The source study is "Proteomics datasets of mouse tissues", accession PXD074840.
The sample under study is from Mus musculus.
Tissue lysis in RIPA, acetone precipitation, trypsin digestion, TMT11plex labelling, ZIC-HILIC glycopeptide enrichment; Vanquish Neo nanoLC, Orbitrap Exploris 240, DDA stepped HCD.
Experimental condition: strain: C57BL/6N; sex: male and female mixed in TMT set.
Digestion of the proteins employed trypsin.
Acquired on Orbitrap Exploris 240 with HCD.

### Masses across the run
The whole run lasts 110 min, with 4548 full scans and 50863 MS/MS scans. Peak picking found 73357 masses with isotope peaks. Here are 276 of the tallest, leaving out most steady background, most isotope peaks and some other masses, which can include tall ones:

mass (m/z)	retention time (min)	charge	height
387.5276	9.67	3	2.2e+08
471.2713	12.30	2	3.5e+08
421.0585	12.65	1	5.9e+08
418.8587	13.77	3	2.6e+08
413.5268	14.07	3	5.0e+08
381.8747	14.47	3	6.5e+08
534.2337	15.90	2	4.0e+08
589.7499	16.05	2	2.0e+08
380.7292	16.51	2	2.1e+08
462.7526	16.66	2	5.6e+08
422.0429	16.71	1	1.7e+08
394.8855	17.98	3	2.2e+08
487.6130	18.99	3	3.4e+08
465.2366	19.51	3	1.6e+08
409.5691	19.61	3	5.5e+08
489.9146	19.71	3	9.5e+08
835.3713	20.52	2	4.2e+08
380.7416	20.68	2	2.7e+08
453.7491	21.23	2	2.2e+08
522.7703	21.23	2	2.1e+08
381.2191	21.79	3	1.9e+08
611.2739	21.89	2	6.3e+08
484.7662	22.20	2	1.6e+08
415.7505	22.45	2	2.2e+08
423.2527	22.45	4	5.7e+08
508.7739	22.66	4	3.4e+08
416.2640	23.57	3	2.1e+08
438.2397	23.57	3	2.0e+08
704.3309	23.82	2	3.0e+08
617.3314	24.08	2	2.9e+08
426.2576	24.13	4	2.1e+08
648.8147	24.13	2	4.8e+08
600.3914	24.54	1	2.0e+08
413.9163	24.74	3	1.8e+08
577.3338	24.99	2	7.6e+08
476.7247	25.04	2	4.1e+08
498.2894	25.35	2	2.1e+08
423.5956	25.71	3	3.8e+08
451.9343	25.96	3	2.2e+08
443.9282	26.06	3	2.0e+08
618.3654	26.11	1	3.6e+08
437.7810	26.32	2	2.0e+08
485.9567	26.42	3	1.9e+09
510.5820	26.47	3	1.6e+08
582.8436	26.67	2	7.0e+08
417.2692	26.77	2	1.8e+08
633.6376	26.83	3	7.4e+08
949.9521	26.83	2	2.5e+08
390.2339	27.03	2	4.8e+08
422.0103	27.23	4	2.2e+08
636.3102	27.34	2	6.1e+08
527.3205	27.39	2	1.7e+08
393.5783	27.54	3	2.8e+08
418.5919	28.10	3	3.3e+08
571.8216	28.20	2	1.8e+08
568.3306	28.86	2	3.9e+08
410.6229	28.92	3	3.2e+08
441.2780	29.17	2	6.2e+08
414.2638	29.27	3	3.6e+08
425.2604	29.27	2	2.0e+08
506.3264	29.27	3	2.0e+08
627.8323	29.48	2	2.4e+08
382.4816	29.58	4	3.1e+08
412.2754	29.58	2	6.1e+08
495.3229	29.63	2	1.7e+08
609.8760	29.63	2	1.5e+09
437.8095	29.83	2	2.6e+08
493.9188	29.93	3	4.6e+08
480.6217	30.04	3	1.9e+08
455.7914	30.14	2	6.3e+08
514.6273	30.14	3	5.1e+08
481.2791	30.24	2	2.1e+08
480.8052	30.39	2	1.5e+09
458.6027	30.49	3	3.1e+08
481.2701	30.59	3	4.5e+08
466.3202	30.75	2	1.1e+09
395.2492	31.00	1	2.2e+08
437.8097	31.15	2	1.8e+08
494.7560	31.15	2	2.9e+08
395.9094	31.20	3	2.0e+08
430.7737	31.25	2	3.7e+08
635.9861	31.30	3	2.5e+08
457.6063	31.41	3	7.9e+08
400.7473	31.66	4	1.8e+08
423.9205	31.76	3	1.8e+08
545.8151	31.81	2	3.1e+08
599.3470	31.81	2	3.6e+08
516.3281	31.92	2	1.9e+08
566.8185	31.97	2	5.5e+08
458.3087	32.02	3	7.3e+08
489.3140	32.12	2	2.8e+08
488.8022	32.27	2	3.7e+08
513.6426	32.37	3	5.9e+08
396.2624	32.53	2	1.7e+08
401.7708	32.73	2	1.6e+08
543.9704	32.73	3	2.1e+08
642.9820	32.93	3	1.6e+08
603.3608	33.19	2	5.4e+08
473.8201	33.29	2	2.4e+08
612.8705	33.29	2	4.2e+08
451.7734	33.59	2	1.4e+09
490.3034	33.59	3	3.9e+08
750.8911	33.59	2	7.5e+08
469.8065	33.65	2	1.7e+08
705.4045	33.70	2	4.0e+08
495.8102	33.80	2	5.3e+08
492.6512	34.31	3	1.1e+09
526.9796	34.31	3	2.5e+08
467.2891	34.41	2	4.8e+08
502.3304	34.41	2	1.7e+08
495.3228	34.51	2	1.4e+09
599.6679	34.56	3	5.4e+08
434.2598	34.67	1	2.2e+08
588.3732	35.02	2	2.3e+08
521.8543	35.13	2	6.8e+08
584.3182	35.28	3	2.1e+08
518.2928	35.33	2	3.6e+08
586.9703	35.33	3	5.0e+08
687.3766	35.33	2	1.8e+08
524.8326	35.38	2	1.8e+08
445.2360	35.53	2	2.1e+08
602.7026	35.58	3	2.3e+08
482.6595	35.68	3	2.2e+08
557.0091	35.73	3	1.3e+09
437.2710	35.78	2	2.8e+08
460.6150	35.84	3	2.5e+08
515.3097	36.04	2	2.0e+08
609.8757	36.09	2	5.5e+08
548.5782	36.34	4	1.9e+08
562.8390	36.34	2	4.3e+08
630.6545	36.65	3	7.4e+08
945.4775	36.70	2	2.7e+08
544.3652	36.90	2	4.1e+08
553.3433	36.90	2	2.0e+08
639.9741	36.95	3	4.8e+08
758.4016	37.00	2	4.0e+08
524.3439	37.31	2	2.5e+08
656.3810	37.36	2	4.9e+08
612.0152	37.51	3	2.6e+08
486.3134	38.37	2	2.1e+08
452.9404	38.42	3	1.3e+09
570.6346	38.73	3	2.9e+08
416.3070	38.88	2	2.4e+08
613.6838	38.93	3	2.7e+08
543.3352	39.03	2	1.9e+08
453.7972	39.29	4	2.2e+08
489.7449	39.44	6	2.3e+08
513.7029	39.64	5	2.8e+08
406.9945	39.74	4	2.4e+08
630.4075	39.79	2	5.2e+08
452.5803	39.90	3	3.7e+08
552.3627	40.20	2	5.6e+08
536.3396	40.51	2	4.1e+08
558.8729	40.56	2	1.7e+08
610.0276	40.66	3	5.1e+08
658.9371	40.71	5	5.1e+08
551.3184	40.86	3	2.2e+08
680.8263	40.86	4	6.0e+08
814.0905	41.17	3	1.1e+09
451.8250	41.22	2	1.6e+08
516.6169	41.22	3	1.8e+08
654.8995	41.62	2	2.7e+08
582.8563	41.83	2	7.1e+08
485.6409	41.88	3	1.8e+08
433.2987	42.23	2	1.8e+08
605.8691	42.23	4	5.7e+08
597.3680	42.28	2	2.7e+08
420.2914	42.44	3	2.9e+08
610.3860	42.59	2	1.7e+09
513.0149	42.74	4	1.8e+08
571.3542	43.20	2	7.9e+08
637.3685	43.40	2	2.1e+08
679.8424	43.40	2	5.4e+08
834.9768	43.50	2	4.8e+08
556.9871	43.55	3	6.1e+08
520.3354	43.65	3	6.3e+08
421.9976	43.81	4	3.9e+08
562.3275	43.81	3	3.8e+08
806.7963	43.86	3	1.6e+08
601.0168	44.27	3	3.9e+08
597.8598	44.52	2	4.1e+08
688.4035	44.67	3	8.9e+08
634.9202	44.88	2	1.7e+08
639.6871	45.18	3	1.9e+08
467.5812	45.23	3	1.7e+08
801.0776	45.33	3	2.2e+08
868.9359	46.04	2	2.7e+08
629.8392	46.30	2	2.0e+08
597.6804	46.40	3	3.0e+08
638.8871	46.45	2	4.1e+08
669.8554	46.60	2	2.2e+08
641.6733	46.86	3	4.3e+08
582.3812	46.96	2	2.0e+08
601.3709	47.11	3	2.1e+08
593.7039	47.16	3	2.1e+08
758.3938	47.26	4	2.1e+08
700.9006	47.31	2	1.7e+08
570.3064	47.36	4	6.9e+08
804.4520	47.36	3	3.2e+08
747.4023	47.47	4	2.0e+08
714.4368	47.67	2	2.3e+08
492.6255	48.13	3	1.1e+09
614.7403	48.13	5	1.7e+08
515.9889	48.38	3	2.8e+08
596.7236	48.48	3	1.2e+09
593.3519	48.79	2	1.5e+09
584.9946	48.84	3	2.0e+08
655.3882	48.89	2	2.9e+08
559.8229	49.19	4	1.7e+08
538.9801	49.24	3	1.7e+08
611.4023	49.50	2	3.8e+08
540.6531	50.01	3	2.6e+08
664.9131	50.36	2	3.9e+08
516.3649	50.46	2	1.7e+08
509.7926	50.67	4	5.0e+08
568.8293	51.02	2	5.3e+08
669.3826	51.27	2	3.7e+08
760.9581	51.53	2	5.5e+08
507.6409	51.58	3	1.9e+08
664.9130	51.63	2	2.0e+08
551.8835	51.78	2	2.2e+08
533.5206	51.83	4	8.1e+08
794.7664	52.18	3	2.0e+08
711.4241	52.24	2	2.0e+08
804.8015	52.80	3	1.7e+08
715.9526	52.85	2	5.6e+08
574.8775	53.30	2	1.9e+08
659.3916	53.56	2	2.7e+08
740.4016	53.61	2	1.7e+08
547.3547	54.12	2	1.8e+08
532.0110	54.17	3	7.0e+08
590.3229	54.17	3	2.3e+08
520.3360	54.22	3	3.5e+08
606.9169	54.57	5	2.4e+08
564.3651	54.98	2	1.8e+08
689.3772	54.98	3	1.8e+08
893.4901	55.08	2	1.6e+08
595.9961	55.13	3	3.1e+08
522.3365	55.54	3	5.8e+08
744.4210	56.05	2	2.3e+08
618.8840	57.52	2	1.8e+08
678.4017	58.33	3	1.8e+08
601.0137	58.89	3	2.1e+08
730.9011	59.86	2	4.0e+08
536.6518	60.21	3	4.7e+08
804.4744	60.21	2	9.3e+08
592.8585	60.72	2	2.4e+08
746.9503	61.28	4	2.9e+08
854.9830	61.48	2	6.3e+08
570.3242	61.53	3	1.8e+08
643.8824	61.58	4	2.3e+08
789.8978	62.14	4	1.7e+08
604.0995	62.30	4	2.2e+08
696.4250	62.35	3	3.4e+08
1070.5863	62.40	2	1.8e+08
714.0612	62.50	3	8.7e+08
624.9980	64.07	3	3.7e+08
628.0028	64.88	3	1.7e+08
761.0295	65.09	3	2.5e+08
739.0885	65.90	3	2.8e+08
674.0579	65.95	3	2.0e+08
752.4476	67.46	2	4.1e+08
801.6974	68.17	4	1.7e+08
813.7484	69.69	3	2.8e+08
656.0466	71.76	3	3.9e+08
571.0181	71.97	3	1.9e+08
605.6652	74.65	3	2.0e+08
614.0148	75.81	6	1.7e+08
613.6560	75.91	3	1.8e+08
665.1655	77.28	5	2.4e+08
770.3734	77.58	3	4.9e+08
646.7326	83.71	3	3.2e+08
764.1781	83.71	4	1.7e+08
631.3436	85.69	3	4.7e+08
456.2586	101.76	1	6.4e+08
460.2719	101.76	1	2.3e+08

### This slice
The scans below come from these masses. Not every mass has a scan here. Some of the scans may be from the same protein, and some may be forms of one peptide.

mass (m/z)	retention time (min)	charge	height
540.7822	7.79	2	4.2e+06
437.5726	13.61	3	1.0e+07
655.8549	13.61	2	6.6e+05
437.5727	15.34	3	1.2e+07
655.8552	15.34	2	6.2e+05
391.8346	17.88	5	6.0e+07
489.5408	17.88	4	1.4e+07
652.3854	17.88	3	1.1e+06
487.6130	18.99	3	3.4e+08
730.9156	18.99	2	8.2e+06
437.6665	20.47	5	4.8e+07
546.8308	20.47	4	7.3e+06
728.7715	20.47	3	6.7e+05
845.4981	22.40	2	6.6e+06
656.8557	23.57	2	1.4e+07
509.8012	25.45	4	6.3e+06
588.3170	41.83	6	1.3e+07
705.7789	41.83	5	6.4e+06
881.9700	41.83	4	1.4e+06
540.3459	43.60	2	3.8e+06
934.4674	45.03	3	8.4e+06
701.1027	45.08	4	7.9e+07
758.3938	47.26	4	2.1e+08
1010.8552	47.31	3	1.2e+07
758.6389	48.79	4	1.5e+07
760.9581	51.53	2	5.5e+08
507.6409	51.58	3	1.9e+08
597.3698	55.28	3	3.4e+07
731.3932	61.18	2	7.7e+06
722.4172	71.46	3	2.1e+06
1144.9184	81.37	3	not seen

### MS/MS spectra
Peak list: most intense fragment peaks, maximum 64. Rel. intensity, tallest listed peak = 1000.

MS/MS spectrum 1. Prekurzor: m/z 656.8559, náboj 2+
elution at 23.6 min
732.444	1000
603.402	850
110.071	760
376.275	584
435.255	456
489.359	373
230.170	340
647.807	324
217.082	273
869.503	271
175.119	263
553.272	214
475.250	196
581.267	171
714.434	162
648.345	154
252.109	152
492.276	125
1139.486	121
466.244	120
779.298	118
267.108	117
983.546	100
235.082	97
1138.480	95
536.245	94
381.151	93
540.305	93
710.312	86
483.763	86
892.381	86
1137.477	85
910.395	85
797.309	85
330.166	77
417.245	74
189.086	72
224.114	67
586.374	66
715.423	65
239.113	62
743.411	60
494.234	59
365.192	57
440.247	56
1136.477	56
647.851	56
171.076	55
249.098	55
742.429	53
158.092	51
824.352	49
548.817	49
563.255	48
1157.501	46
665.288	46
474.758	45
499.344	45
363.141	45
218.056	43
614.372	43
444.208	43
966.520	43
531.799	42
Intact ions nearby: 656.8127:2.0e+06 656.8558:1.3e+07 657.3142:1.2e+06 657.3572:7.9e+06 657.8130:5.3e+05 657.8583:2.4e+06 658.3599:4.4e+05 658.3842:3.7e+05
Fragment ions: 376.275 is y1; 489.359 is y2; 603.402 is y3; 732.444 is y4; 869.503 is y5; 435.255 is y5 2+; 983.546 is y6; 492.276 is y6 2+; 548.817 is y7 2+; 217.082 is b2; 330.166 is b3; 444.208 is b4; 581.267 is b5; 710.312 is b6; 824.352 is b7; 586.374 is y3-NH3; 714.434 is y4-H2O; 715.423 is y4-NH3; 966.520 is y6-NH3; 483.763 is y6-NH3 2+; 540.305 is y7-NH3 2+; 563.255 is b5-H2O; 189.086 is a2; 553.272 is a5; 647.851 is prec-H2O 2+; 648.345 is prec-NH3 2+; 224.114 is internal NH-CO; 239.113 is internal HE-CO; 249.098 is internal HE-H2O; 252.109 is internal NH; 267.108 is internal HE; 363.141 is internal NHE-H2O; 365.192 is internal LNH; 381.151 is internal NHE; 494.234 is internal LNHE; 110.071 is immonium H; 230.170 is cleaved tag
Rank 1: TDLNHENLK(tmt)
Posterior probability: 99%

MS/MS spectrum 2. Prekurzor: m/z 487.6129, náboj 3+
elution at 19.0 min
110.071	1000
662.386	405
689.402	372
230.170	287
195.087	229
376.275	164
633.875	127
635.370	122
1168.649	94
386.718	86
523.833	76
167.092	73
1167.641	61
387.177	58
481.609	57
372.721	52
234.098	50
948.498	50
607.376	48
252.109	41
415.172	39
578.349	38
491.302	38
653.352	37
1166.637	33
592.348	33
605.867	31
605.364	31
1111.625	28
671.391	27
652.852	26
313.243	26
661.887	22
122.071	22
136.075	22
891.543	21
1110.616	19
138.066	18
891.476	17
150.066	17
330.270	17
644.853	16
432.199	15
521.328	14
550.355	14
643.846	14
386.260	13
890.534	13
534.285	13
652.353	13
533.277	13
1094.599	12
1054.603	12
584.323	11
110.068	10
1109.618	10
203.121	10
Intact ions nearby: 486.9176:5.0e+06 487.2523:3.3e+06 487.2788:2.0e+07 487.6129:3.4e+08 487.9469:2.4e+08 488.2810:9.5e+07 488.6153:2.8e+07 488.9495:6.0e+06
Fragment ions: 376.275 is y1; 491.302 is y2; 592.348 is y3; 689.402 is y4; 523.833 is y5 2+; 605.364 is y6 2+; 633.875 is y7 2+; 662.386 is y8 2+; 195.087 is b2; 252.109 is b3; 415.172 is b4; 386.718 is b5 2+; 671.391 is y4-H2O; 234.098 is b3-H2O; 167.092 is a2; 387.177 is a4; 481.609 is prec-H2O 3+; 521.328 is internal YK(tmt); 578.349 is internal GYK(tmt); 635.370 is internal GGYK(tmt); 110.071 is immonium H; 136.075 is immonium Y; 230.170 is cleaved tag; 605.867 is y6 2+ iso1
Rank 1: HGGYK(tmt)PTDK(tmt)
Posterior probability: 99%

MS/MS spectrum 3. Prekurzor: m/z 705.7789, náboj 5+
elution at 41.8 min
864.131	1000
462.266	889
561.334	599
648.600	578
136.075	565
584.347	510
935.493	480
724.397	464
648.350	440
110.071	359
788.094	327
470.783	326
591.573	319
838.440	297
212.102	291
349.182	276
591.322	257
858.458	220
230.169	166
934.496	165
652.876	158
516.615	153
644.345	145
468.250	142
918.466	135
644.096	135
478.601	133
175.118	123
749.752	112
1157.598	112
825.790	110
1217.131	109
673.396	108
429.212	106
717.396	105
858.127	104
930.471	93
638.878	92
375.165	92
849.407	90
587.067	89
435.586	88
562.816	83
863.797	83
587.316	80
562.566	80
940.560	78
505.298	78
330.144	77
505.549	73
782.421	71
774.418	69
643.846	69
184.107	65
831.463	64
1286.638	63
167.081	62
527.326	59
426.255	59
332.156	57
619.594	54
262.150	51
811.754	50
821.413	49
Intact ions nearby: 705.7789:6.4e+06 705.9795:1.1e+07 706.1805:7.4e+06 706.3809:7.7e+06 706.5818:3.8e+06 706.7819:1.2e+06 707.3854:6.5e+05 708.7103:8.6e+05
Fragment ions: 175.118 is y1; 262.150 is y2; 349.182 is y3; 462.266 is y4; 561.334 is y5; 724.397 is y6; 838.440 is y7; 935.493 is y8; 468.250 is y8 2+; 940.560 is b4; 470.783 is b4 2+; 527.326 is b5 2+; 584.347 is b6 2+; 652.876 is b7 2+; 435.586 is b7 3+; 717.396 is b8 2+; 478.601 is b8 3+; 774.418 is b9 2+; 516.615 is b9 3+; 673.396 is b11 3+; 749.752 is b14 3+; 788.094 is b15 3+; 825.790 is b16 3+; 864.131 is b17 3+; 934.496 is b19 3+; 332.156 is y3-NH3; 821.413 is y7-NH3; 918.466 is y8-NH3; 184.107 is internal PN-CO; 212.102 is internal PN; 375.165 is internal PNY; 587.316 is internal PNYVL; 110.071 is immonium H; 136.075 is immonium Y; 230.169 is cleaved tag
Rank 1: (tmt)-HK(tmt)TDLNHENLK(tmt)GGDDLDPNYVLSSR
Posterior probability: 99%

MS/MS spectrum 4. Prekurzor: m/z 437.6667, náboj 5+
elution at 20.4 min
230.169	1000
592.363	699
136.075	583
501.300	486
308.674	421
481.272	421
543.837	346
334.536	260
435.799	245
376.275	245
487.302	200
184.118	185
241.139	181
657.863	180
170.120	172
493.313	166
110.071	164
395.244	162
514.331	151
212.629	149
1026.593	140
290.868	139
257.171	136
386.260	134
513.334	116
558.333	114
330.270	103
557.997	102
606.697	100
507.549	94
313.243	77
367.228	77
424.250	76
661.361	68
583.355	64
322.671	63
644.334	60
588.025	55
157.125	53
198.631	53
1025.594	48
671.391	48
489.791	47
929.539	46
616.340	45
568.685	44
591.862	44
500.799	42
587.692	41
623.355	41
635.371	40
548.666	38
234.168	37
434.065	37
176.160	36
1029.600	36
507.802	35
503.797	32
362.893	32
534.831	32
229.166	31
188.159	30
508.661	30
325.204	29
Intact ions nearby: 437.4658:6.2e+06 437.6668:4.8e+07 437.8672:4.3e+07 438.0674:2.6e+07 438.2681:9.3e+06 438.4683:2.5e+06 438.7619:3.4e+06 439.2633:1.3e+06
Fragment ions: 376.275 is y1; 513.334 is y2; 257.171 is y2 2+; 435.799 is y3 2+; 290.868 is y3 3+; 493.313 is y4 2+; 543.837 is y5 2+; 362.893 is y5 3+; 592.363 is y6 2+; 395.244 is y6 3+; 514.331 is y7 3+; 568.685 is y8 3+; 587.692 is y9 3+; 606.697 is y10 3+; 367.228 is b1; 184.118 is b1 2+; 424.250 is b2; 212.629 is b2 2+; 481.272 is b3; 241.139 is b3 2+; 644.334 is b4; 322.671 is b4 2+; 501.300 is b5 2+; 334.536 is b5 3+; 657.863 is b8 2+; 557.997 is b9 3+; 534.831 is y5-H2O 2+; 583.355 is y6-H2O 2+; 616.340 is a4; 434.065 is prec-H2O 5+; 635.371 is internal GGYK(tmt); 671.391 is internal K(tmt)PTD; 110.071 is immonium H; 136.075 is immonium Y; 230.169 is cleaved tag; 558.333 is b9 3+ iso1; 588.025 is y9 3+ iso1
Rank 1: (tmt)-HGGYK(tmt)PTDK(tmt)HK(tmt)
Posterior probability: 99%

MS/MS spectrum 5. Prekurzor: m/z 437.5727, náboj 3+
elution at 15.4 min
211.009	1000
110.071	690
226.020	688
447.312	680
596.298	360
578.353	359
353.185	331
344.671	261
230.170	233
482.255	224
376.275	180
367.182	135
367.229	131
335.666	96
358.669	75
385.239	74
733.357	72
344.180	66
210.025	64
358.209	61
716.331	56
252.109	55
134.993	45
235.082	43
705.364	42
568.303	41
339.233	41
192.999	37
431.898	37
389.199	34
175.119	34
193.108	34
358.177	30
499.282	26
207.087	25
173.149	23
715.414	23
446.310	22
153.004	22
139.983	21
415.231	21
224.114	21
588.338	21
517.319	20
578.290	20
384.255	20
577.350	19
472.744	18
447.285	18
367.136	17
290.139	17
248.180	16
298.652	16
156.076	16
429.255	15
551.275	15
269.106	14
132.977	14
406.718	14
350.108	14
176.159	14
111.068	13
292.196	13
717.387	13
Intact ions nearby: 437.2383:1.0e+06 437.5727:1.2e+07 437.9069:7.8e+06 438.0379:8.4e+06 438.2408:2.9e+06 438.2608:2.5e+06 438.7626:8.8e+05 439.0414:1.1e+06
Fragment ions: 376.275 is y1; 447.312 is y2; 578.353 is y3; 715.414 is y4; 358.209 is y4 2+; 415.231 is y5 2+; 472.744 is y6 2+; 367.229 is b1; 482.255 is b2; 596.298 is b3; 298.652 is b3 2+; 733.357 is b4; 367.182 is b4 2+; 406.718 is y5-NH3 2+; 578.290 is b3-H2O; 290.139 is b3-NH3 2+; 716.331 is b4-NH3; 358.177 is b4-H2O 2+; 358.669 is b4-NH3 2+; 339.233 is a1; 568.303 is a3; 705.364 is a4; 431.898 is prec-NH3 3+; 224.114 is internal NH-CO; 252.109 is internal NH; 269.106 is internal HM; 367.136 is internal N(deam)NH; 110.071 is immonium H; 230.170 is cleaved tag
Rank 1: (tmt)-HN(deam)NHMAK(tmt)
Posterior probability: 99%

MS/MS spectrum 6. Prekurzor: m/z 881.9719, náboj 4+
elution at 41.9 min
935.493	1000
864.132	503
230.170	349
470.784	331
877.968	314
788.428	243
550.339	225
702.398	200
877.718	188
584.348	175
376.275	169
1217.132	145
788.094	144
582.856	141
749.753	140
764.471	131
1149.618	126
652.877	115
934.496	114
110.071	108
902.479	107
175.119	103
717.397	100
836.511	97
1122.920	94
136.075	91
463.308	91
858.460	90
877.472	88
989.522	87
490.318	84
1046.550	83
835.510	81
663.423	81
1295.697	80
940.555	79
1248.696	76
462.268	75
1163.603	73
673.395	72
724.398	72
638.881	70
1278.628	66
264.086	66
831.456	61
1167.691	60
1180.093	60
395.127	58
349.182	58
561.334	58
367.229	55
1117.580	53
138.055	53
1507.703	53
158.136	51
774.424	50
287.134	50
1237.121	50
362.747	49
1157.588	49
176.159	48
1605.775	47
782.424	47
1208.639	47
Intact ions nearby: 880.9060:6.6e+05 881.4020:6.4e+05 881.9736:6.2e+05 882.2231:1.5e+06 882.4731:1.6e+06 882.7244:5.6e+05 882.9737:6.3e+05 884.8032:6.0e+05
The same neutral mass as scan 3, in a different charge state and at about the same time. The peaks in common include that scan's b17 3+, b19 3+, y1, y3, y4, y5, y6 and y8.
Fragment ions: 175.119 is y1; 349.182 is y3; 462.268 is y4; 561.334 is y5; 724.398 is y6; 935.493 is y8; 1163.603 is y10; 1278.628 is y11; 1507.703 is y14; 989.522 is y16 2+; 1046.550 is y17 2+; 367.229 is b1; 362.747 is b2 2+; 940.555 is b4; 470.784 is b4 2+; 1167.691 is b6; 584.348 is b6 2+; 652.877 is b7 2+; 717.397 is b8 2+; 774.424 is b9 2+; 673.395 is b11 3+; 749.753 is b14 3+; 788.094 is b15 3+; 1295.697 is b17 2+; 864.132 is b17 3+; 934.496 is b19 3+; 1117.580 is b24 3+; 877.472 is prec-H2O 4+; 877.718 is prec-NH3 4+; 110.071 is immonium H; 136.075 is immonium Y; 230.170 is cleaved tag; 788.428 is b15 3+ iso1; 877.968 is prec-NH3 4+ iso1
Rank 1: (tmt)-HK(tmt)TDLNHENLK(tmt)GGDDLDPNYVLSSR
Posterior probability: 99%

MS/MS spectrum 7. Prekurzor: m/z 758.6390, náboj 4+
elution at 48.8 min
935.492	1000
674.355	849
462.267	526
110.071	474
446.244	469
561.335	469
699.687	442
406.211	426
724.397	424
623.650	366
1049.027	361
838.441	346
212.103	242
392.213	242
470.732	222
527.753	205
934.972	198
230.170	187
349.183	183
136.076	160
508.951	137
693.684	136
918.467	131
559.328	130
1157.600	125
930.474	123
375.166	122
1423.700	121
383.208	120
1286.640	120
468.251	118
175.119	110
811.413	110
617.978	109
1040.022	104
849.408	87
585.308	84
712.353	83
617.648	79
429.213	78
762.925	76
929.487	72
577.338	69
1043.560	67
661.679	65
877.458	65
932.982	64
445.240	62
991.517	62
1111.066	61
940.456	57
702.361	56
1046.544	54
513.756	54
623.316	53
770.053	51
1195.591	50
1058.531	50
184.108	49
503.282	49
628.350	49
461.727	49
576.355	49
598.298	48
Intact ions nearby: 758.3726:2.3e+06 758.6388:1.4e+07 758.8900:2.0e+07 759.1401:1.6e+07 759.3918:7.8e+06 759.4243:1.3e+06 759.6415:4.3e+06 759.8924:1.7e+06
Relative to scan 3, the neutral mass is about 493.33 Da lighter. Recurring here: that scan's y1, y3, y4, y5, y6, y7, y8 and y8 2+. Shifted by that mass, divided by the ion's charge: that scan's b7 2+ to 406.211 (b5 2+ here), b8 2+ to 470.732 (b6 2+ here), b9 2+ to 527.753 (b7 2+ here), b11 3+ to 508.951 (b9 3+ here), b14 3+ to 585.308 (b12 3+ here).
Fragment ions: 175.119 is y1; 349.183 is y3; 462.267 is y4; 561.335 is y5; 724.397 is y6; 838.441 is y7; 935.492 is y8; 468.251 is y8 2+; 932.982 is y15 2+; 1046.544 is y17 2+; 1111.066 is y18 2+; 446.244 is b2; 559.328 is b3; 674.355 is b4; 811.413 is b5; 406.211 is b5 2+; 940.456 is b6; 470.732 is b6 2+; 527.753 is b7 2+; 762.925 is b9 2+; 508.951 is b9 3+; 877.458 is b12 2+; 585.308 is b12 3+; 934.972 is b13 2+; 623.650 is b13 3+; 991.517 is b14 2+; 1049.027 is b15 2+; 699.687 is b15 3+; 770.053 is b17 3+; 445.240 is y4-NH3; 918.467 is y8-NH3; 461.727 is b6-H2O 2+; 1040.022 is b15-H2O 2+; 184.108 is internal PN-CO; 212.103 is internal PN; 375.166 is internal PNY; 110.071 is immonium H; 136.076 is immonium Y; 230.170 is cleaved tag
Rank 1: (tmt)-TDLN(deam)HENLK(tmt)GGDDLDPNYVLSSR
Posterior probability: 99%

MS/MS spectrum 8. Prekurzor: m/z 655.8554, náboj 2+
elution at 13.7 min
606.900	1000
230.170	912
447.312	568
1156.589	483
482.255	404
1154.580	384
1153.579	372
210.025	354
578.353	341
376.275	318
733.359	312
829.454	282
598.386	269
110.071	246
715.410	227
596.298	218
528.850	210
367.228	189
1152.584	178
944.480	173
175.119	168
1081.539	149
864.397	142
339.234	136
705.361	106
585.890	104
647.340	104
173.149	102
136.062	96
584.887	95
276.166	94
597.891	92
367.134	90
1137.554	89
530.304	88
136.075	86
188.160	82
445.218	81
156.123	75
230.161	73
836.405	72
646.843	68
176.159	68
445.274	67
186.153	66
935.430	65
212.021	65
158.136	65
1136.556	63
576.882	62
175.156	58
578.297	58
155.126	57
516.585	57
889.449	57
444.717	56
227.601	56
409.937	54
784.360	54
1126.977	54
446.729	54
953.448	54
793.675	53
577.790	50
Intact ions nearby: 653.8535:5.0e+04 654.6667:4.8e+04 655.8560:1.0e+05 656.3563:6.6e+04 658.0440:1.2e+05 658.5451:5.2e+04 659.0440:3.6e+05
Same neutral mass as scan 5, at another charge, but 2 min earlier. Recurring here: scan 5's b1, b2, b3, b4, y1, y2, y3 and y4.
Fragment ions: 376.275 is y1; 447.312 is y2; 578.353 is y3; 715.410 is y4; 829.454 is y5; 944.480 is y6; 367.228 is b1; 482.255 is b2; 596.298 is b3; 733.359 is b4; 864.397 is b5; 935.430 is b6; 339.234 is a1; 705.361 is a4; 836.405 is a5; 646.843 is prec-H2O 2+; 647.340 is prec-NH3 2+; 367.134 is internal N(deam)NH; 110.071 is immonium H; 230.170 is cleaved tag
Rank 1: (tmt)-HN(deam)NHMAK(tmt)
Posterior probability: 99%

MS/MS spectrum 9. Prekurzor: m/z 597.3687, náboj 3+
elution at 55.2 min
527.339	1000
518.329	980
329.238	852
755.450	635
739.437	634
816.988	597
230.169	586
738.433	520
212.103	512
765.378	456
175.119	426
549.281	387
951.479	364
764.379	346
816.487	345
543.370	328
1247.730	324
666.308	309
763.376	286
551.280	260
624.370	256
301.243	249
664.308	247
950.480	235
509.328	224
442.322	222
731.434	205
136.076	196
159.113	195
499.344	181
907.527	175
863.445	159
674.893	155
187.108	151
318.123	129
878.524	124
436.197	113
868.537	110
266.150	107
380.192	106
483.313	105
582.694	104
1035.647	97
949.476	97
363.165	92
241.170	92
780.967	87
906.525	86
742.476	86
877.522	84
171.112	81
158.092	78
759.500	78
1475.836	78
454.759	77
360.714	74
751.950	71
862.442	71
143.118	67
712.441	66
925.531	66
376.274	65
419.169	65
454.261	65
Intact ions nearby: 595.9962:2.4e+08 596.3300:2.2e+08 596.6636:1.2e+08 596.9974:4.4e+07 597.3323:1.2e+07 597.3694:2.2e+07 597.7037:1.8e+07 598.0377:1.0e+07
Fragment ions: 175.119 is y1; 759.500 is y4; 1035.647 is y6; 518.329 is y6 2+; 1247.730 is y8; 624.370 is y8 2+; 674.893 is y9 2+; 731.434 is y10 2+; 329.238 is b1; 442.322 is b2; 543.370 is b3; 755.450 is b5; 868.537 is b6; 751.950 is b9 2+; 158.092 is y1-NH3; 742.476 is y4-NH3; 301.243 is a1; 136.076 is immonium Y; 230.169 is cleaved tag
Rank 1: (tmt)-VLTPDLYNK(tmt)LR
Posterior probability: 99%
Likely co-fragmented peptide: (tmt)-VPTPNVSVVDLTC(cam)R, 3+, precursor 596.00. Ions: 436.197 is y3; 527.339 is b3; 549.281 is y4; 664.308 is y5; 738.433 is b5; 763.376 is y6; 862.442 is y7; 949.476 is y8

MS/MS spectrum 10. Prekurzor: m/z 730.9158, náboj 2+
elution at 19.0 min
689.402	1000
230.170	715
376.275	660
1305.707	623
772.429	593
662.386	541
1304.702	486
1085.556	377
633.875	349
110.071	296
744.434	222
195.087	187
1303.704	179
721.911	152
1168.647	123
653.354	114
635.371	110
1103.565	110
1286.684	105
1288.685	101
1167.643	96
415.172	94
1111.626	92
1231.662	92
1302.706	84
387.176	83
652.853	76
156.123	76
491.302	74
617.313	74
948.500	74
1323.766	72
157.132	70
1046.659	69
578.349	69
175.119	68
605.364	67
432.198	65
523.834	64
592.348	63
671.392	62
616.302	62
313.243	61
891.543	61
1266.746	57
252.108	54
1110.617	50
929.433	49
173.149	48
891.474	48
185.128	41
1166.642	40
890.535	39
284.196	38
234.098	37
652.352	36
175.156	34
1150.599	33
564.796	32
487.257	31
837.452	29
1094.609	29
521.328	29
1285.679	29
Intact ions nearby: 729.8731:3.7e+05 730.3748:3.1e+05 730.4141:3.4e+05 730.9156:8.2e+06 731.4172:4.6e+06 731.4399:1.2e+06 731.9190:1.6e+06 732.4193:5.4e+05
The same neutral mass as scan 2, at another charge and at about the same time. Recurring here: scan 2's y1, y2, y3, y4, y5 2+, y6 2+, y7 2+ and y8 2+.
Fragment ions: 376.275 is y1; 491.302 is y2; 592.348 is y3; 689.402 is y4; 1046.659 is y5; 523.834 is y5 2+; 605.364 is y6 2+; 1266.746 is y7; 633.875 is y7 2+; 1323.766 is y8; 662.386 is y8 2+; 195.087 is b2; 252.108 is b3; 415.172 is b4; 772.429 is b5; 1085.556 is b8; 671.392 is y4-H2O; 234.098 is b3-H2O; 387.176 is a4; 744.434 is a5; 721.911 is prec-H2O 2+; 521.328 is internal YK(tmt); 578.349 is internal GYK(tmt); 635.371 is internal GGYK(tmt); 110.071 is immonium H; 230.170 is cleaved tag
Rank 1: HGGYK(tmt)PTDK(tmt)
Posterior probability: 99%

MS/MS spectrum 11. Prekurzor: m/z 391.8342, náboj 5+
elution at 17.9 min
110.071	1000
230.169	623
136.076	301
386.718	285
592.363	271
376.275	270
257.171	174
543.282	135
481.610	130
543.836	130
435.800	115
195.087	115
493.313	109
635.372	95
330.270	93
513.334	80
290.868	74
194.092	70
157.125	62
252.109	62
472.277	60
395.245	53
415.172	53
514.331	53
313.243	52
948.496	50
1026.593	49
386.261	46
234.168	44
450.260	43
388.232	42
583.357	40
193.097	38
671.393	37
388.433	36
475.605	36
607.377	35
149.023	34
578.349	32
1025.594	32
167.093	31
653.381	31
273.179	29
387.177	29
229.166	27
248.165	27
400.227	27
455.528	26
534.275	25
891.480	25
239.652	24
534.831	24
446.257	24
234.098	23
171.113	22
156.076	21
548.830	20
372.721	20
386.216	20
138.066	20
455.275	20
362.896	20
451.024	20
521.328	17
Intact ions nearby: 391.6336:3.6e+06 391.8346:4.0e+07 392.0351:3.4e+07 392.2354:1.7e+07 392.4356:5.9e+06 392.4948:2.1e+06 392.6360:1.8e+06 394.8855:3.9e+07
Against scan 4, the neutral mass is about 229.16 Da lighter. Recurring here: that scan's y3 2+, y3 3+, y4 2+, y5 2+, y5 3+, y6 2+, y6 3+ and y7 3+. Moved by the same mass, divided by the ion's charge: that scan's b2 to 195.087, b3 to 252.109, b4 to 415.172, b5 2+ to 386.718, b8 2+ to 543.282.
Fragment ions: 376.275 is y1; 513.334 is y2; 257.171 is y2 2+; 435.800 is y3 2+; 290.868 is y3 3+; 493.313 is y4 2+; 543.836 is y5 2+; 362.896 is y5 3+; 592.363 is y6 2+; 395.245 is y6 3+; 514.331 is y7 3+; 195.087 is b2; 252.109 is b3; 415.172 is b4; 386.718 is b5 2+; 543.282 is b8 2+; 481.610 is b9 3+; 534.831 is y5-H2O 2+; 583.357 is y6-H2O 2+; 234.098 is b3-H2O; 534.275 is b8-H2O 2+; 167.093 is a2; 387.177 is a4; 388.232 is prec-H2O 5+; 388.433 is prec-NH3 5+; 521.328 is internal YK(tmt); 578.349 is internal GYK(tmt); 635.372 is internal GGYK(tmt); 671.393 is internal K(tmt)PTD; 110.071 is immonium H; 136.076 is immonium Y; 230.169 is cleaved tag
Rank 1: HGGYK(tmt)PTDK(tmt)HK(tmt)
Posterior probability: 99%

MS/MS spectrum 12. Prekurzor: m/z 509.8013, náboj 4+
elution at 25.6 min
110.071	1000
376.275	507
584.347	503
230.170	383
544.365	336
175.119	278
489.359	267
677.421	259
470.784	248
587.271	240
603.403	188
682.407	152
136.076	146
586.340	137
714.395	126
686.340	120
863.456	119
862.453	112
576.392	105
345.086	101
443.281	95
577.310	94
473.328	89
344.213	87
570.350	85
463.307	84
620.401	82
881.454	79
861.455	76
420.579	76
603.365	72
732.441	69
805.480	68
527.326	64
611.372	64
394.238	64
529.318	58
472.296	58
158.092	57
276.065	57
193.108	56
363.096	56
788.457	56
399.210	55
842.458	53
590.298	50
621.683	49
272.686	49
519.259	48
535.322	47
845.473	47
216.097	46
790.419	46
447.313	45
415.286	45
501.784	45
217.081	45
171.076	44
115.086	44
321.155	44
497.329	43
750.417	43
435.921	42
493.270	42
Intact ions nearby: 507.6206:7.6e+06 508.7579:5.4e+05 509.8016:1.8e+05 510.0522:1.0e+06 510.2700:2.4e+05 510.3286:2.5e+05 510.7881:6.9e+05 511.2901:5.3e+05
Against scan 1, the neutral mass is about 723.48 Da heavier. Recurring here: that scan's y1, y2, y3 and y4.
Fragment ions: 376.275 is y1; 489.359 is y2; 603.403 is y3; 732.441 is y4; 470.784 is b4 2+; 527.326 is b5 2+; 584.347 is b6 2+; 110.071 is immonium H; 230.170 is cleaved tag
Rank 1: (tmt)-HK(tmt)TDLNHENLK(tmt)
Posterior probability: 99%

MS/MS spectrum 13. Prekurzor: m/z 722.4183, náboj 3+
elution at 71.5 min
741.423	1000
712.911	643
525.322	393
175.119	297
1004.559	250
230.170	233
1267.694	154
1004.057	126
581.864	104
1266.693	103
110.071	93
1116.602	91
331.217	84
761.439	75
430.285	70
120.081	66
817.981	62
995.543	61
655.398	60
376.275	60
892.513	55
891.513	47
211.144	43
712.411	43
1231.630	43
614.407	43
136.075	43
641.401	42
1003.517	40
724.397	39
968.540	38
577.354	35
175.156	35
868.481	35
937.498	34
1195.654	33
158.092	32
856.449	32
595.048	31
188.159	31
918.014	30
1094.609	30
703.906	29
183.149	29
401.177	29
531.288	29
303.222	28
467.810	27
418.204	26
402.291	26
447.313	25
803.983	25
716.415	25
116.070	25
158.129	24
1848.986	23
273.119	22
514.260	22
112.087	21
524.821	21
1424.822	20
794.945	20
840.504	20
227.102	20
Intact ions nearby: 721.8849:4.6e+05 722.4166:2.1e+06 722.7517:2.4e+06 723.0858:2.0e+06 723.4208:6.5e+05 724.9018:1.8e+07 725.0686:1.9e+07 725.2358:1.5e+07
Fragment ions: 175.119 is y1; 418.204 is y3; 531.288 is y4; 741.423 is y6; 856.449 is y7; 1003.517 is y8; 1116.602 is y9; 1231.630 is y10; 794.945 is y11 2+; 868.481 is y12 2+; 918.014 is y13 2+; 331.217 is b1; 430.285 is b2; 577.354 is b3; 467.810 is b4 2+; 525.322 is b5 2+; 581.864 is b6 2+; 655.398 is b7 2+; 1424.822 is b8; 712.911 is b8 2+; 761.439 is b9 2+; 817.981 is b10 2+; 158.092 is y1-NH3; 273.119 is y2-NH3; 401.177 is y3-NH3; 514.260 is y4-NH3; 724.397 is y6-NH3; 703.906 is b8-H2O 2+; 303.222 is a1; 402.291 is a2; 716.415 is prec-H2O 3+; 183.149 is internal PI-CO; 211.144 is internal PI; 112.087 is immonium R-NH3; 120.081 is immonium F; 230.170 is cleaved tag
Rank 1: (tmt)-TVFK(tmt)DLFDPIIQDR
Posterior probability: 99%

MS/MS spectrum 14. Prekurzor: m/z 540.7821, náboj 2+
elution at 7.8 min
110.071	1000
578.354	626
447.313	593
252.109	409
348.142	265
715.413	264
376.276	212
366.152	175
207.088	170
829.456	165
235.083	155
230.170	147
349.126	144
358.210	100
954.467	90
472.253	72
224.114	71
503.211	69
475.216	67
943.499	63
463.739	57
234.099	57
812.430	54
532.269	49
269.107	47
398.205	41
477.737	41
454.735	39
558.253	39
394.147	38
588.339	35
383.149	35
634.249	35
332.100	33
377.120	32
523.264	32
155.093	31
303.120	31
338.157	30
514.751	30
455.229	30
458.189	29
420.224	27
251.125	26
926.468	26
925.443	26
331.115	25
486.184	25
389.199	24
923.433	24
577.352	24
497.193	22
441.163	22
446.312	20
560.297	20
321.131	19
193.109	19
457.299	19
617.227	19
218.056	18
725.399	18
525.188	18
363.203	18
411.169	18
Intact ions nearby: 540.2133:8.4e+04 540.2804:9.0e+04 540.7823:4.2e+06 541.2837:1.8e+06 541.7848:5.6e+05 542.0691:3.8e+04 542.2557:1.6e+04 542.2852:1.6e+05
Compared with scan 8, this peptide measures about 230.15 Da lighter. Recurring here: that scan's y1, y2, y3, y4 and y5. Shifted by that mass: that scan's b2 to 252.109, b3 to 366.152, b4 to 503.211, b5 to 634.249.
Fragment ions: 376.276 is y1; 447.313 is y2; 578.354 is y3; 715.413 is y4; 358.210 is y4 2+; 829.456 is y5; 943.499 is y6; 472.253 is y6 2+; 252.109 is b2; 366.152 is b3; 503.211 is b4; 634.249 is b5; 812.430 is y5-NH3; 926.468 is y6-NH3; 463.739 is y6-NH3 2+; 234.099 is b2-H2O; 235.083 is b2-NH3; 348.142 is b3-H2O; 349.126 is b3-NH3; 486.184 is b4-NH3; 617.227 is b5-NH3; 224.114 is a2; 338.157 is a3; 475.216 is a4; 532.269 is prec-NH3 2+; 269.107 is internal HM; 383.149 is internal NHM; 497.193 is internal NNHM; 110.071 is immonium H; 230.170 is cleaved tag
Rank 1: HNNHMAK(tmt)
Posterior probability: 99%

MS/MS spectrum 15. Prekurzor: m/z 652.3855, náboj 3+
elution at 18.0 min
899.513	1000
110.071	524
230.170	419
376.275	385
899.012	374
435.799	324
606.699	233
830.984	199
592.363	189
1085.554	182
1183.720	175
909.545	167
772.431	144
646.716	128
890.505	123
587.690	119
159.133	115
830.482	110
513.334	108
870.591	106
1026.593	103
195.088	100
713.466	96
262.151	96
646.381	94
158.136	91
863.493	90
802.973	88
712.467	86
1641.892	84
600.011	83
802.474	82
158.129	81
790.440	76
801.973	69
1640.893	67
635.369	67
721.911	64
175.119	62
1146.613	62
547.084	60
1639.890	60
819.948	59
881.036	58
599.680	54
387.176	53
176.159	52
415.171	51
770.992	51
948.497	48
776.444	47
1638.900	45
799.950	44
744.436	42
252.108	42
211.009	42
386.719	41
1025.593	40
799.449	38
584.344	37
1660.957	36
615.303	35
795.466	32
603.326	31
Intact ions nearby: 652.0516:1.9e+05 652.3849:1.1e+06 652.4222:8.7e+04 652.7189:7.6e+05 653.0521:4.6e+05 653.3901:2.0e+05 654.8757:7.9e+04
Same neutral mass as scan 11, at another charge and at about the same time. Recurring here: scan 11's b2, b3, b4, b5 2+, y1, y2, y3 2+ and y6 2+.
Fragment ions: 376.275 is y1; 513.334 is y2; 870.591 is y3; 435.799 is y3 2+; 1183.720 is y6; 592.363 is y6 2+; 770.992 is y7 2+; 881.036 is y9 2+; 587.690 is y9 3+; 909.545 is y10 2+; 606.699 is y10 3+; 195.088 is b2; 252.108 is b3; 415.171 is b4; 772.431 is b5; 386.719 is b5 2+; 1085.554 is b8; 721.911 is b9 2+; 790.440 is b10 2+; 387.176 is a4; 744.436 is a5; 646.381 is prec-H2O 3+; 646.716 is prec-NH3 3+; 635.369 is internal GGYK(tmt); 110.071 is immonium H; 230.170 is cleaved tag
Rank 1: HGGYK(tmt)PTDK(tmt)HK(tmt)
Posterior probability: 99%

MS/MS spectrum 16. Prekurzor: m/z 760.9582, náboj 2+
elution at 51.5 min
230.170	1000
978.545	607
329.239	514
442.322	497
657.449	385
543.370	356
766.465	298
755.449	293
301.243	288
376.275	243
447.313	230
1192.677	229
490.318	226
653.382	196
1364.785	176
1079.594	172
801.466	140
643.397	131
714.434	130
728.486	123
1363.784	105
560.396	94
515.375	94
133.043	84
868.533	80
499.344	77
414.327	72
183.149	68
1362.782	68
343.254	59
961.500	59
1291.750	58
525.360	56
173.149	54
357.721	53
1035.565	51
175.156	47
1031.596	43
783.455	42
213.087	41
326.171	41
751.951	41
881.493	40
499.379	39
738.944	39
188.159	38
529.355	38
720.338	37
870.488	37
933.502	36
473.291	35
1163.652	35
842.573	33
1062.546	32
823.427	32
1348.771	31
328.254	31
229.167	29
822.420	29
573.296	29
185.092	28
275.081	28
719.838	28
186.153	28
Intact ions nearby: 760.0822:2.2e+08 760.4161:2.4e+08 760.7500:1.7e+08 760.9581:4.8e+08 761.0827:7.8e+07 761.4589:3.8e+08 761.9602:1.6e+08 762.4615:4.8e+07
Compared with scan 9, this peptide measures about 269.18 Da lighter. Shared peaks include scan 9's b1, b2, b3, b5 and b6. Shifted by that mass: scan 9's y4 to 490.318 (y2 here), y6 to 766.465 (y4 here), y8 to 978.545 (y6 here).
Fragment ions: 376.275 is y1; 490.318 is y2; 653.382 is y3; 766.465 is y4; 881.493 is y5; 978.545 is y6; 1079.594 is y7; 1192.677 is y8; 329.239 is b1; 442.322 is b2; 543.370 is b3; 755.449 is b5; 868.533 is b6; 1031.596 is b7; 473.291 is y2-NH3; 525.360 is b3-H2O; 301.243 is a1; 414.327 is a2; 515.375 is a3; 751.951 is prec-H2O 2+; 185.092 is internal PD-CO; 213.087 is internal PD; 326.171 is internal PDL; 230.170 is cleaved tag
Rank 1: (tmt)-VLTPDLYNK(tmt)
Posterior probability: 99%

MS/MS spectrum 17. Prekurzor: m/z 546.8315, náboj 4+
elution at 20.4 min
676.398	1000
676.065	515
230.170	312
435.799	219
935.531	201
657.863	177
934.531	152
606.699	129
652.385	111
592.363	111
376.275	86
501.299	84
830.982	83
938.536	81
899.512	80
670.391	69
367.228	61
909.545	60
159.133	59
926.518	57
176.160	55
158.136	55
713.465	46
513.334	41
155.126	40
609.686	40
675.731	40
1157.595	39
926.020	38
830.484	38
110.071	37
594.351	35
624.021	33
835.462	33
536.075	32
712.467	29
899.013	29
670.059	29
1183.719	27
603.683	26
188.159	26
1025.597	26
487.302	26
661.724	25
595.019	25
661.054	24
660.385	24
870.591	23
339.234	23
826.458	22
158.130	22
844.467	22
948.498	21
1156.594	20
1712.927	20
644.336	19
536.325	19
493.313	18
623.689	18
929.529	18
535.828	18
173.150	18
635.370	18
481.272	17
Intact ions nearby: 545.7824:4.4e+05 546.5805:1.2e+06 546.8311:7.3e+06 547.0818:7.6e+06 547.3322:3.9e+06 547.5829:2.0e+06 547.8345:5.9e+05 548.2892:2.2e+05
Same neutral mass as scan 4, in a different charge state and at about the same time. Shared peaks include scan 4's b5 2+, b8 2+, y1, y2, y3 2+, y4 2+, y6 2+ and y10 3+.
Fragment ions: 376.275 is y1; 513.334 is y2; 870.591 is y3; 435.799 is y3 2+; 493.313 is y4 2+; 1183.719 is y6; 592.363 is y6 2+; 909.545 is y10 2+; 606.699 is y10 3+; 367.228 is b1; 481.272 is b3; 644.336 is b4; 501.299 is b5 2+; 657.863 is b8 2+; 603.683 is b10 3+; 339.234 is a1; 635.370 is internal GGYK(tmt); 110.071 is immonium H; 230.170 is cleaved tag
Rank 1: (tmt)-HGGYK(tmt)PTDK(tmt)HK(tmt)
Posterior probability: 99%

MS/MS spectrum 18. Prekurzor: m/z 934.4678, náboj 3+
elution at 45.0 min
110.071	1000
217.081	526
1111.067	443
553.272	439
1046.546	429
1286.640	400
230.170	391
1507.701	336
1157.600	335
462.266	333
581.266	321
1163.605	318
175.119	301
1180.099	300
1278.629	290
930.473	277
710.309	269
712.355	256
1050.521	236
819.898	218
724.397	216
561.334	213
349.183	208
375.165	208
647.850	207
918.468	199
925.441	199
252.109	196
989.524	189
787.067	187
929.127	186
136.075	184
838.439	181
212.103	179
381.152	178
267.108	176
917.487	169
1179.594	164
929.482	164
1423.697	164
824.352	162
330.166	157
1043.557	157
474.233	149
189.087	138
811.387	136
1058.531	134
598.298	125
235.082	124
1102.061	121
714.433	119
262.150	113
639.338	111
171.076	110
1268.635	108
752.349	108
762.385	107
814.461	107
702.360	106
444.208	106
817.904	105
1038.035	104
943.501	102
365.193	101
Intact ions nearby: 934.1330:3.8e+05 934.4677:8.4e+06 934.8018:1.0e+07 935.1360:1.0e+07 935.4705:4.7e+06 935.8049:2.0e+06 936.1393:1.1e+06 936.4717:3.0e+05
Compared with scan 7, this peptide measures about 230.15 Da lighter. Shared peaks include that scan's y1, y3, y4, y5, y6, y7, y17 2+ and y18 2+. Moved by the same mass, divided by the ion's charge: that scan's b4 to 444.208, b5 to 581.266, b6 to 710.309, b9 2+ to 647.850, b12 2+ to 762.385.
Fragment ions: 175.119 is y1; 262.150 is y2; 349.183 is y3; 462.266 is y4; 561.334 is y5; 724.397 is y6; 838.439 is y7; 1050.521 is y9; 1163.605 is y10; 1278.629 is y11; 1507.701 is y14; 989.524 is y16 2+; 1046.546 is y17 2+; 1111.067 is y18 2+; 1179.594 is y19 2+; 217.081 is b2; 330.166 is b3; 444.208 is b4; 581.266 is b5; 710.309 is b6; 824.352 is b7; 647.850 is b9 2+; 762.385 is b12 2+; 819.898 is b13 2+; 917.487 is y8-H2O; 918.468 is y8-NH3; 1038.035 is y17-NH3 2+; 1102.061 is y18-H2O 2+; 639.338 is b9-NH3 2+; 811.387 is b13-NH3 2+; 925.441 is b15-NH3 2+; 189.087 is a2; 553.272 is a5; 212.103 is internal PN; 252.109 is internal NH; 267.108 is internal HE; 365.193 is internal LNH; 375.165 is internal PNY; 381.152 is internal NHE; 474.233 is internal PNYV; 714.433 is internal ENLK(tmt); 110.071 is immonium H; 136.075 is immonium Y; 230.170 is cleaved tag; 1180.099 is y19 2+ iso1
Rank 1: TDLNHENLK(tmt)GGDDLDPNYVLSSR
Posterior probability: 99%

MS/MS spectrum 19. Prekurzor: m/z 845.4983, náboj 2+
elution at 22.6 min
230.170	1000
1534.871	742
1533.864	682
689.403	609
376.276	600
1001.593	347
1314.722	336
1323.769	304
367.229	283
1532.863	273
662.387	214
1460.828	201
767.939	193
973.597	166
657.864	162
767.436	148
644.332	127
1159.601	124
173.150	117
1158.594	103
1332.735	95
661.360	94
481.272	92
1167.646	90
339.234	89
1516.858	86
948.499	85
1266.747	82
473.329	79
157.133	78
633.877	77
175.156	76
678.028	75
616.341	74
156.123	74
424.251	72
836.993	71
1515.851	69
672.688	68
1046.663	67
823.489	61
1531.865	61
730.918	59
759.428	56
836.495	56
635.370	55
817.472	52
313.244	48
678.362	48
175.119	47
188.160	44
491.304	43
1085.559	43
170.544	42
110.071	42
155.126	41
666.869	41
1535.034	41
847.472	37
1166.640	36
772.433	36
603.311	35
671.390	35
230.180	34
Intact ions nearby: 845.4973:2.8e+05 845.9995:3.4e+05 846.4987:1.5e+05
Relative to scan 10, the neutral mass is about 229.16 Da heavier. Shared peaks include that scan's y1, y2, y4, y5, y7, y7 2+, y8 and y8 2+. Shifted by that mass: scan 10's b2 to 424.251, b3 to 481.272, b4 to 644.332, b5 to 1001.593, b8 to 1314.722.
Fragment ions: 376.276 is y1; 491.304 is y2; 689.403 is y4; 1046.663 is y5; 1266.747 is y7; 633.877 is y7 2+; 1323.769 is y8; 662.387 is y8 2+; 367.229 is b1; 424.251 is b2; 481.272 is b3; 644.332 is b4; 1001.593 is b5; 1314.722 is b8; 657.864 is b8 2+; 671.390 is y4-H2O; 339.234 is a1; 616.341 is a4; 973.597 is a5; 836.495 is prec-H2O 2+; 836.993 is prec-NH3 2+; 635.370 is internal GGYK(tmt); 110.071 is immonium H; 230.170 is cleaved tag
Rank 1: (tmt)-HGGYK(tmt)PTDK(tmt)
Posterior probability: 99%

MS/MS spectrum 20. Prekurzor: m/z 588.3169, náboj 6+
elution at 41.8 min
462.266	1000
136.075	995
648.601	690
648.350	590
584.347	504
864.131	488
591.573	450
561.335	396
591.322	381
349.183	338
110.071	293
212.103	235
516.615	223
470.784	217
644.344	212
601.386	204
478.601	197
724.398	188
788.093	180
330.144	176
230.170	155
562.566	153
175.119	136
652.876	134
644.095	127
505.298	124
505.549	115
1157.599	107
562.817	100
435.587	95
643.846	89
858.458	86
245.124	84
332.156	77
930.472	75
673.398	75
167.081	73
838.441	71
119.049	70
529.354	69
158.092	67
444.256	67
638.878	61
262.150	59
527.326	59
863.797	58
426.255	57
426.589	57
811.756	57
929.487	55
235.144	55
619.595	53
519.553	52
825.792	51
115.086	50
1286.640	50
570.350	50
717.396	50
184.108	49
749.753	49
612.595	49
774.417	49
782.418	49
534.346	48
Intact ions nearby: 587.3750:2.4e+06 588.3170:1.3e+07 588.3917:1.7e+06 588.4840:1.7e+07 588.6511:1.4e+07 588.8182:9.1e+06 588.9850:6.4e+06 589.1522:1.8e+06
Same neutral mass as scan 3, in a different charge state and at about the same time. The peaks in common include that scan's b17 3+, y1, y2, y3, y4, y5, y6 and y7.
Fragment ions: 175.119 is y1; 262.150 is y2; 349.183 is y3; 462.266 is y4; 561.335 is y5; 724.398 is y6; 838.441 is y7; 470.784 is b4 2+; 527.326 is b5 2+; 584.347 is b6 2+; 652.876 is b7 2+; 435.587 is b7 3+; 717.396 is b8 2+; 478.601 is b8 3+; 774.417 is b9 2+; 516.615 is b9 3+; 673.398 is b11 3+; 749.753 is b14 3+; 788.093 is b15 3+; 825.792 is b16 3+; 864.131 is b17 3+; 158.092 is y1-NH3; 245.124 is y2-NH3; 332.156 is y3-NH3; 444.256 is y4-H2O; 184.108 is internal PN-CO; 212.103 is internal PN; 110.071 is immonium H; 136.075 is immonium Y; 230.170 is cleaved tag
Rank 1: (tmt)-HK(tmt)TDLNHENLK(tmt)GGDDLDPNYVLSSR
Posterior probability: 99%

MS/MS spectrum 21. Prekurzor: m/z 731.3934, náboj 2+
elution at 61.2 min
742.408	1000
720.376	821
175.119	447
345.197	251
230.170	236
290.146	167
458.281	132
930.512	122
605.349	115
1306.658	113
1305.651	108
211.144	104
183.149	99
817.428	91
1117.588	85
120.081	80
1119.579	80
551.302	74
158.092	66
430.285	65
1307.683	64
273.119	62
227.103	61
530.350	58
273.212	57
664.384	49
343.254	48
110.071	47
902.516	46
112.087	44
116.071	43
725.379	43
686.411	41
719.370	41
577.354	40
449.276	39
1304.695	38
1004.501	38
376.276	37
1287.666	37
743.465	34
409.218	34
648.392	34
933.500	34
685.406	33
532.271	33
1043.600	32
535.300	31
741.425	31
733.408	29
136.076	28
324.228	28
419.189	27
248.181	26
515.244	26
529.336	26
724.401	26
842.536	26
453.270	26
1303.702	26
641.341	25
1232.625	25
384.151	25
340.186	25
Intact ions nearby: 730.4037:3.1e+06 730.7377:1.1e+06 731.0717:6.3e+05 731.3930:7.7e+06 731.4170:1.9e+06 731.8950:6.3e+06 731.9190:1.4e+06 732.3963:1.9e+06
Fragment ions: 175.119 is y1; 290.146 is y2; 419.189 is y3; 532.271 is y4; 742.408 is y6; 1004.501 is y8; 1117.588 is y9; 345.197 is b1; 458.281 is b2; 605.349 is b3; 720.376 is b4; 817.428 is b5; 930.512 is b6; 1043.600 is b7; 1287.666 is b9; 158.092 is y1-NH3; 273.119 is y2-NH3; 515.244 is y4-NH3; 724.401 is y6-H2O; 725.379 is y6-NH3; 430.285 is a2; 577.354 is a3; 902.516 is a6; 183.149 is internal PI-CO; 211.144 is internal PI; 324.228 is internal PII; 453.270 is internal PIIQ(deam); 112.087 is immonium R-NH3; 120.081 is immonium F; 230.170 is cleaved tag
Rank 1: (tmt)-DLFDPIIQ(deam)DR
Posterior probability: 99%

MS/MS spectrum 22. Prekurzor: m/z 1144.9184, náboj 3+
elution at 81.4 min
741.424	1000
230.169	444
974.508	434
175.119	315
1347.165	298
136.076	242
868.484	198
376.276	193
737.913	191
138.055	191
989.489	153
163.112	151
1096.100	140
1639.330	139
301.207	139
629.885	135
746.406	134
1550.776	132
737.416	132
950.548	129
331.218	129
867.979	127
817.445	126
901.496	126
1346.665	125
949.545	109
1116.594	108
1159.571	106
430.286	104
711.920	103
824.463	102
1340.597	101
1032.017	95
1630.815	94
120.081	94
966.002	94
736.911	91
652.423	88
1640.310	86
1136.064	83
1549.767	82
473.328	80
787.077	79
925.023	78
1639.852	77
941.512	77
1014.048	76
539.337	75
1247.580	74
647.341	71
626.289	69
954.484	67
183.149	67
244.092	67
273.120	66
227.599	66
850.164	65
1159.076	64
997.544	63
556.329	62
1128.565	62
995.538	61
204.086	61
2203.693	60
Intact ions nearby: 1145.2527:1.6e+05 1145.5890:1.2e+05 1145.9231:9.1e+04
Compared with scan 13, this peptide measures about 1267.50 Da heavier. The peaks in common include scan 13's b1, b2, y1, y6 and y12 2+. Moved by the same mass, divided by the ion's charge: scan 13's b5 2+ to 1159.076 (b17 2+ here), b8 2+ to 1346.665 (b20 2+ here).
Fragment ions: 175.119 is y1; 741.424 is y6; 868.484 is y12 2+; 331.218 is b1; 430.286 is b2; 647.341 is b4; 746.406 is b5; 817.445 is b6; 989.489 is b8; 1247.580 is b10; 1159.076 is b17 2+; 1346.665 is b20 2+; 273.120 is y2-NH3; 244.092 is internal AGD; 120.081 is immonium F; 136.076 is immonium Y; 230.169 is cleaved tag; 1159.571 is b17 2+ iso1; 1347.165 is b20 2+ iso1
Rank 1: (tmt)-TVGC(cam)VAGDEESYTVFK(tmt)DLFDPIIQDR
Posterior probability: 90%

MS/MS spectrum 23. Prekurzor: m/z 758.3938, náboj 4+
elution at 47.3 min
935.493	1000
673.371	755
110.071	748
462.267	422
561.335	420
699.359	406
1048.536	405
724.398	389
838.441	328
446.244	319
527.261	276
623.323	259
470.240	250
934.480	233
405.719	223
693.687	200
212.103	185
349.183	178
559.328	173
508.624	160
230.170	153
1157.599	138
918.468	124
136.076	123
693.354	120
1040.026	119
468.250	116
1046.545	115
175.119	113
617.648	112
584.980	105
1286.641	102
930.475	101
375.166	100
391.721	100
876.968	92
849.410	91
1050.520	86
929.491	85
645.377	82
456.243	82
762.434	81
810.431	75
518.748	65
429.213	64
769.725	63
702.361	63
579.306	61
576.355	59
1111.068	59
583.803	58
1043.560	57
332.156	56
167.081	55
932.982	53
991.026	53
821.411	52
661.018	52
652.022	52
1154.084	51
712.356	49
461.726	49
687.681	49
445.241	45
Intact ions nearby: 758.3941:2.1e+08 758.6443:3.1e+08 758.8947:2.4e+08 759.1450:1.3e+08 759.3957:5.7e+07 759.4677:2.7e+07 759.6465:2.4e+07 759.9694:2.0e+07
Relative to scan 18, the neutral mass is about 229.16 Da heavier. Shared peaks include scan 18's y3, y4, y5, y6, y7, y9, y17 2+ and y18 2+. Shifted by that mass, divided by the ion's charge: scan 18's b2 to 446.244, b3 to 559.328, b4 to 673.371, b5 to 810.431, b9 2+ to 762.434.
Fragment ions: 175.119 is y1; 349.183 is y3; 462.267 is y4; 561.335 is y5; 724.398 is y6; 838.441 is y7; 935.493 is y8; 468.250 is y8 2+; 1050.520 is y9; 932.982 is y15 2+; 1046.545 is y17 2+; 1111.068 is y18 2+; 446.244 is b2; 559.328 is b3; 673.371 is b4; 810.431 is b5; 405.719 is b5 2+; 470.240 is b6 2+; 527.261 is b7 2+; 583.803 is b8 2+; 762.434 is b9 2+; 508.624 is b9 3+; 876.968 is b12 2+; 584.980 is b12 3+; 934.480 is b13 2+; 623.323 is b13 3+; 991.026 is b14 2+; 661.018 is b14 3+; 1048.536 is b15 2+; 699.359 is b15 3+; 1154.084 is b17 2+; 769.725 is b17 3+; 332.156 is y3-NH3; 445.241 is y4-NH3; 821.411 is y7-NH3; 918.468 is y8-NH3; 461.726 is b6-NH3 2+; 518.748 is b7-NH3 2+; 1040.026 is b15-NH3 2+; 645.377 is a4; 212.103 is internal PN; 375.166 is internal PNY; 110.071 is immonium H; 136.076 is immonium Y; 230.170 is cleaved tag
Rank 1: (tmt)-TDLNHENLK(tmt)GGDDLDPNYVLSSR
Posterior probability: 99%

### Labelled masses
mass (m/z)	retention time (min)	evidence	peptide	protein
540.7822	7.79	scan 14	HNNHMAK(tmt)	Ckm (or a close relative)
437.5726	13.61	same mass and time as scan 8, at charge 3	(tmt)-HN(deam)NHMAK(tmt)	Ckm (or a close relative)
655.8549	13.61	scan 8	(tmt)-HN(deam)NHMAK(tmt)	Ckm (or a close relative)
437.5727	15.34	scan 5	(tmt)-HN(deam)NHMAK(tmt)	Ckm (or a close relative)
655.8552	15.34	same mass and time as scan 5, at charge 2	(tmt)-HN(deam)NHMAK(tmt)	Ckm (or a close relative)
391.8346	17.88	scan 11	HGGYK(tmt)PTDK(tmt)HK(tmt)	Ckm
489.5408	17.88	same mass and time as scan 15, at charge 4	HGGYK(tmt)PTDK(tmt)HK(tmt)	Ckm
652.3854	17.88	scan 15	HGGYK(tmt)PTDK(tmt)HK(tmt)	Ckm
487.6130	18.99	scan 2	HGGYK(tmt)PTDK(tmt)	Ckm
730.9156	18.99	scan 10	HGGYK(tmt)PTDK(tmt)	Ckm
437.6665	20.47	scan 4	(tmt)-HGGYK(tmt)PTDK(tmt)HK(tmt)	Ckm
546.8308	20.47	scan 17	(tmt)-HGGYK(tmt)PTDK(tmt)HK(tmt)	Ckm
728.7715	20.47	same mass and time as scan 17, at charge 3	(tmt)-HGGYK(tmt)PTDK(tmt)HK(tmt)	Ckm
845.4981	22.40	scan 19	(tmt)-HGGYK(tmt)PTDK(tmt)	Ckm
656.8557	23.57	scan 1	TDLNHENLK(tmt)	Ckm
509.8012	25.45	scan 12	(tmt)-HK(tmt)TDLNHENLK(tmt)	Ckm
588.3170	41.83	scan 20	(tmt)-HK(tmt)TDLNHENLK(tmt)GGDDLDPNYVLSSR	Ckm
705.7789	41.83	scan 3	(tmt)-HK(tmt)TDLNHENLK(tmt)GGDDLDPNYVLSSR	Ckm
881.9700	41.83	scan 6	(tmt)-HK(tmt)TDLNHENLK(tmt)GGDDLDPNYVLSSR	Ckm
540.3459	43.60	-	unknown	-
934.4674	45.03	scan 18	TDLNHENLK(tmt)GGDDLDPNYVLSSR	Ckm
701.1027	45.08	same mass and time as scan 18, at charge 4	TDLNHENLK(tmt)GGDDLDPNYVLSSR	Ckm
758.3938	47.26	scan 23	(tmt)-TDLNHENLK(tmt)GGDDLDPNYVLSSR	Ckm
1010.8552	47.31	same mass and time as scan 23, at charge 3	(tmt)-TDLNHENLK(tmt)GGDDLDPNYVLSSR	Ckm
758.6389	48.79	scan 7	(tmt)-TDLN(deam)HENLK(tmt)GGDDLDPNYVLSSR	Ckm
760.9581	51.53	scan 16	(tmt)-VLTPDLYNK(tmt)	Ckm
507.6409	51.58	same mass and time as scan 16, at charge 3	(tmt)-VLTPDLYNK(tmt)	Ckm
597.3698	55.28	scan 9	(tmt)-VLTPDLYNK(tmt)LR	Ckm
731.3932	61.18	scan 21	(tmt)-DLFDPIIQ(deam)DR	Ckm
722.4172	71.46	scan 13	(tmt)-TVFK(tmt)DLFDPIIQDR	Ckm
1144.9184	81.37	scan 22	(tmt)-TVGC(cam)VAGDEESYTVFK(tmt)DLFDPIIQDR	Ckm

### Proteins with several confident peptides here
- Scans 1, 2, 3, 4, 5, 6, 7, 8, 9, 10, 11, 12, 13, 14, 15, 16, 17, 18, 19, 20, 21, 22 and 23: 12 peptides of Creatine kinase M-type (Ckm, P07310). These scans cover residues 26-43 and 71-130 of its 381 residues. 1 of the peptides could also come from a close relative.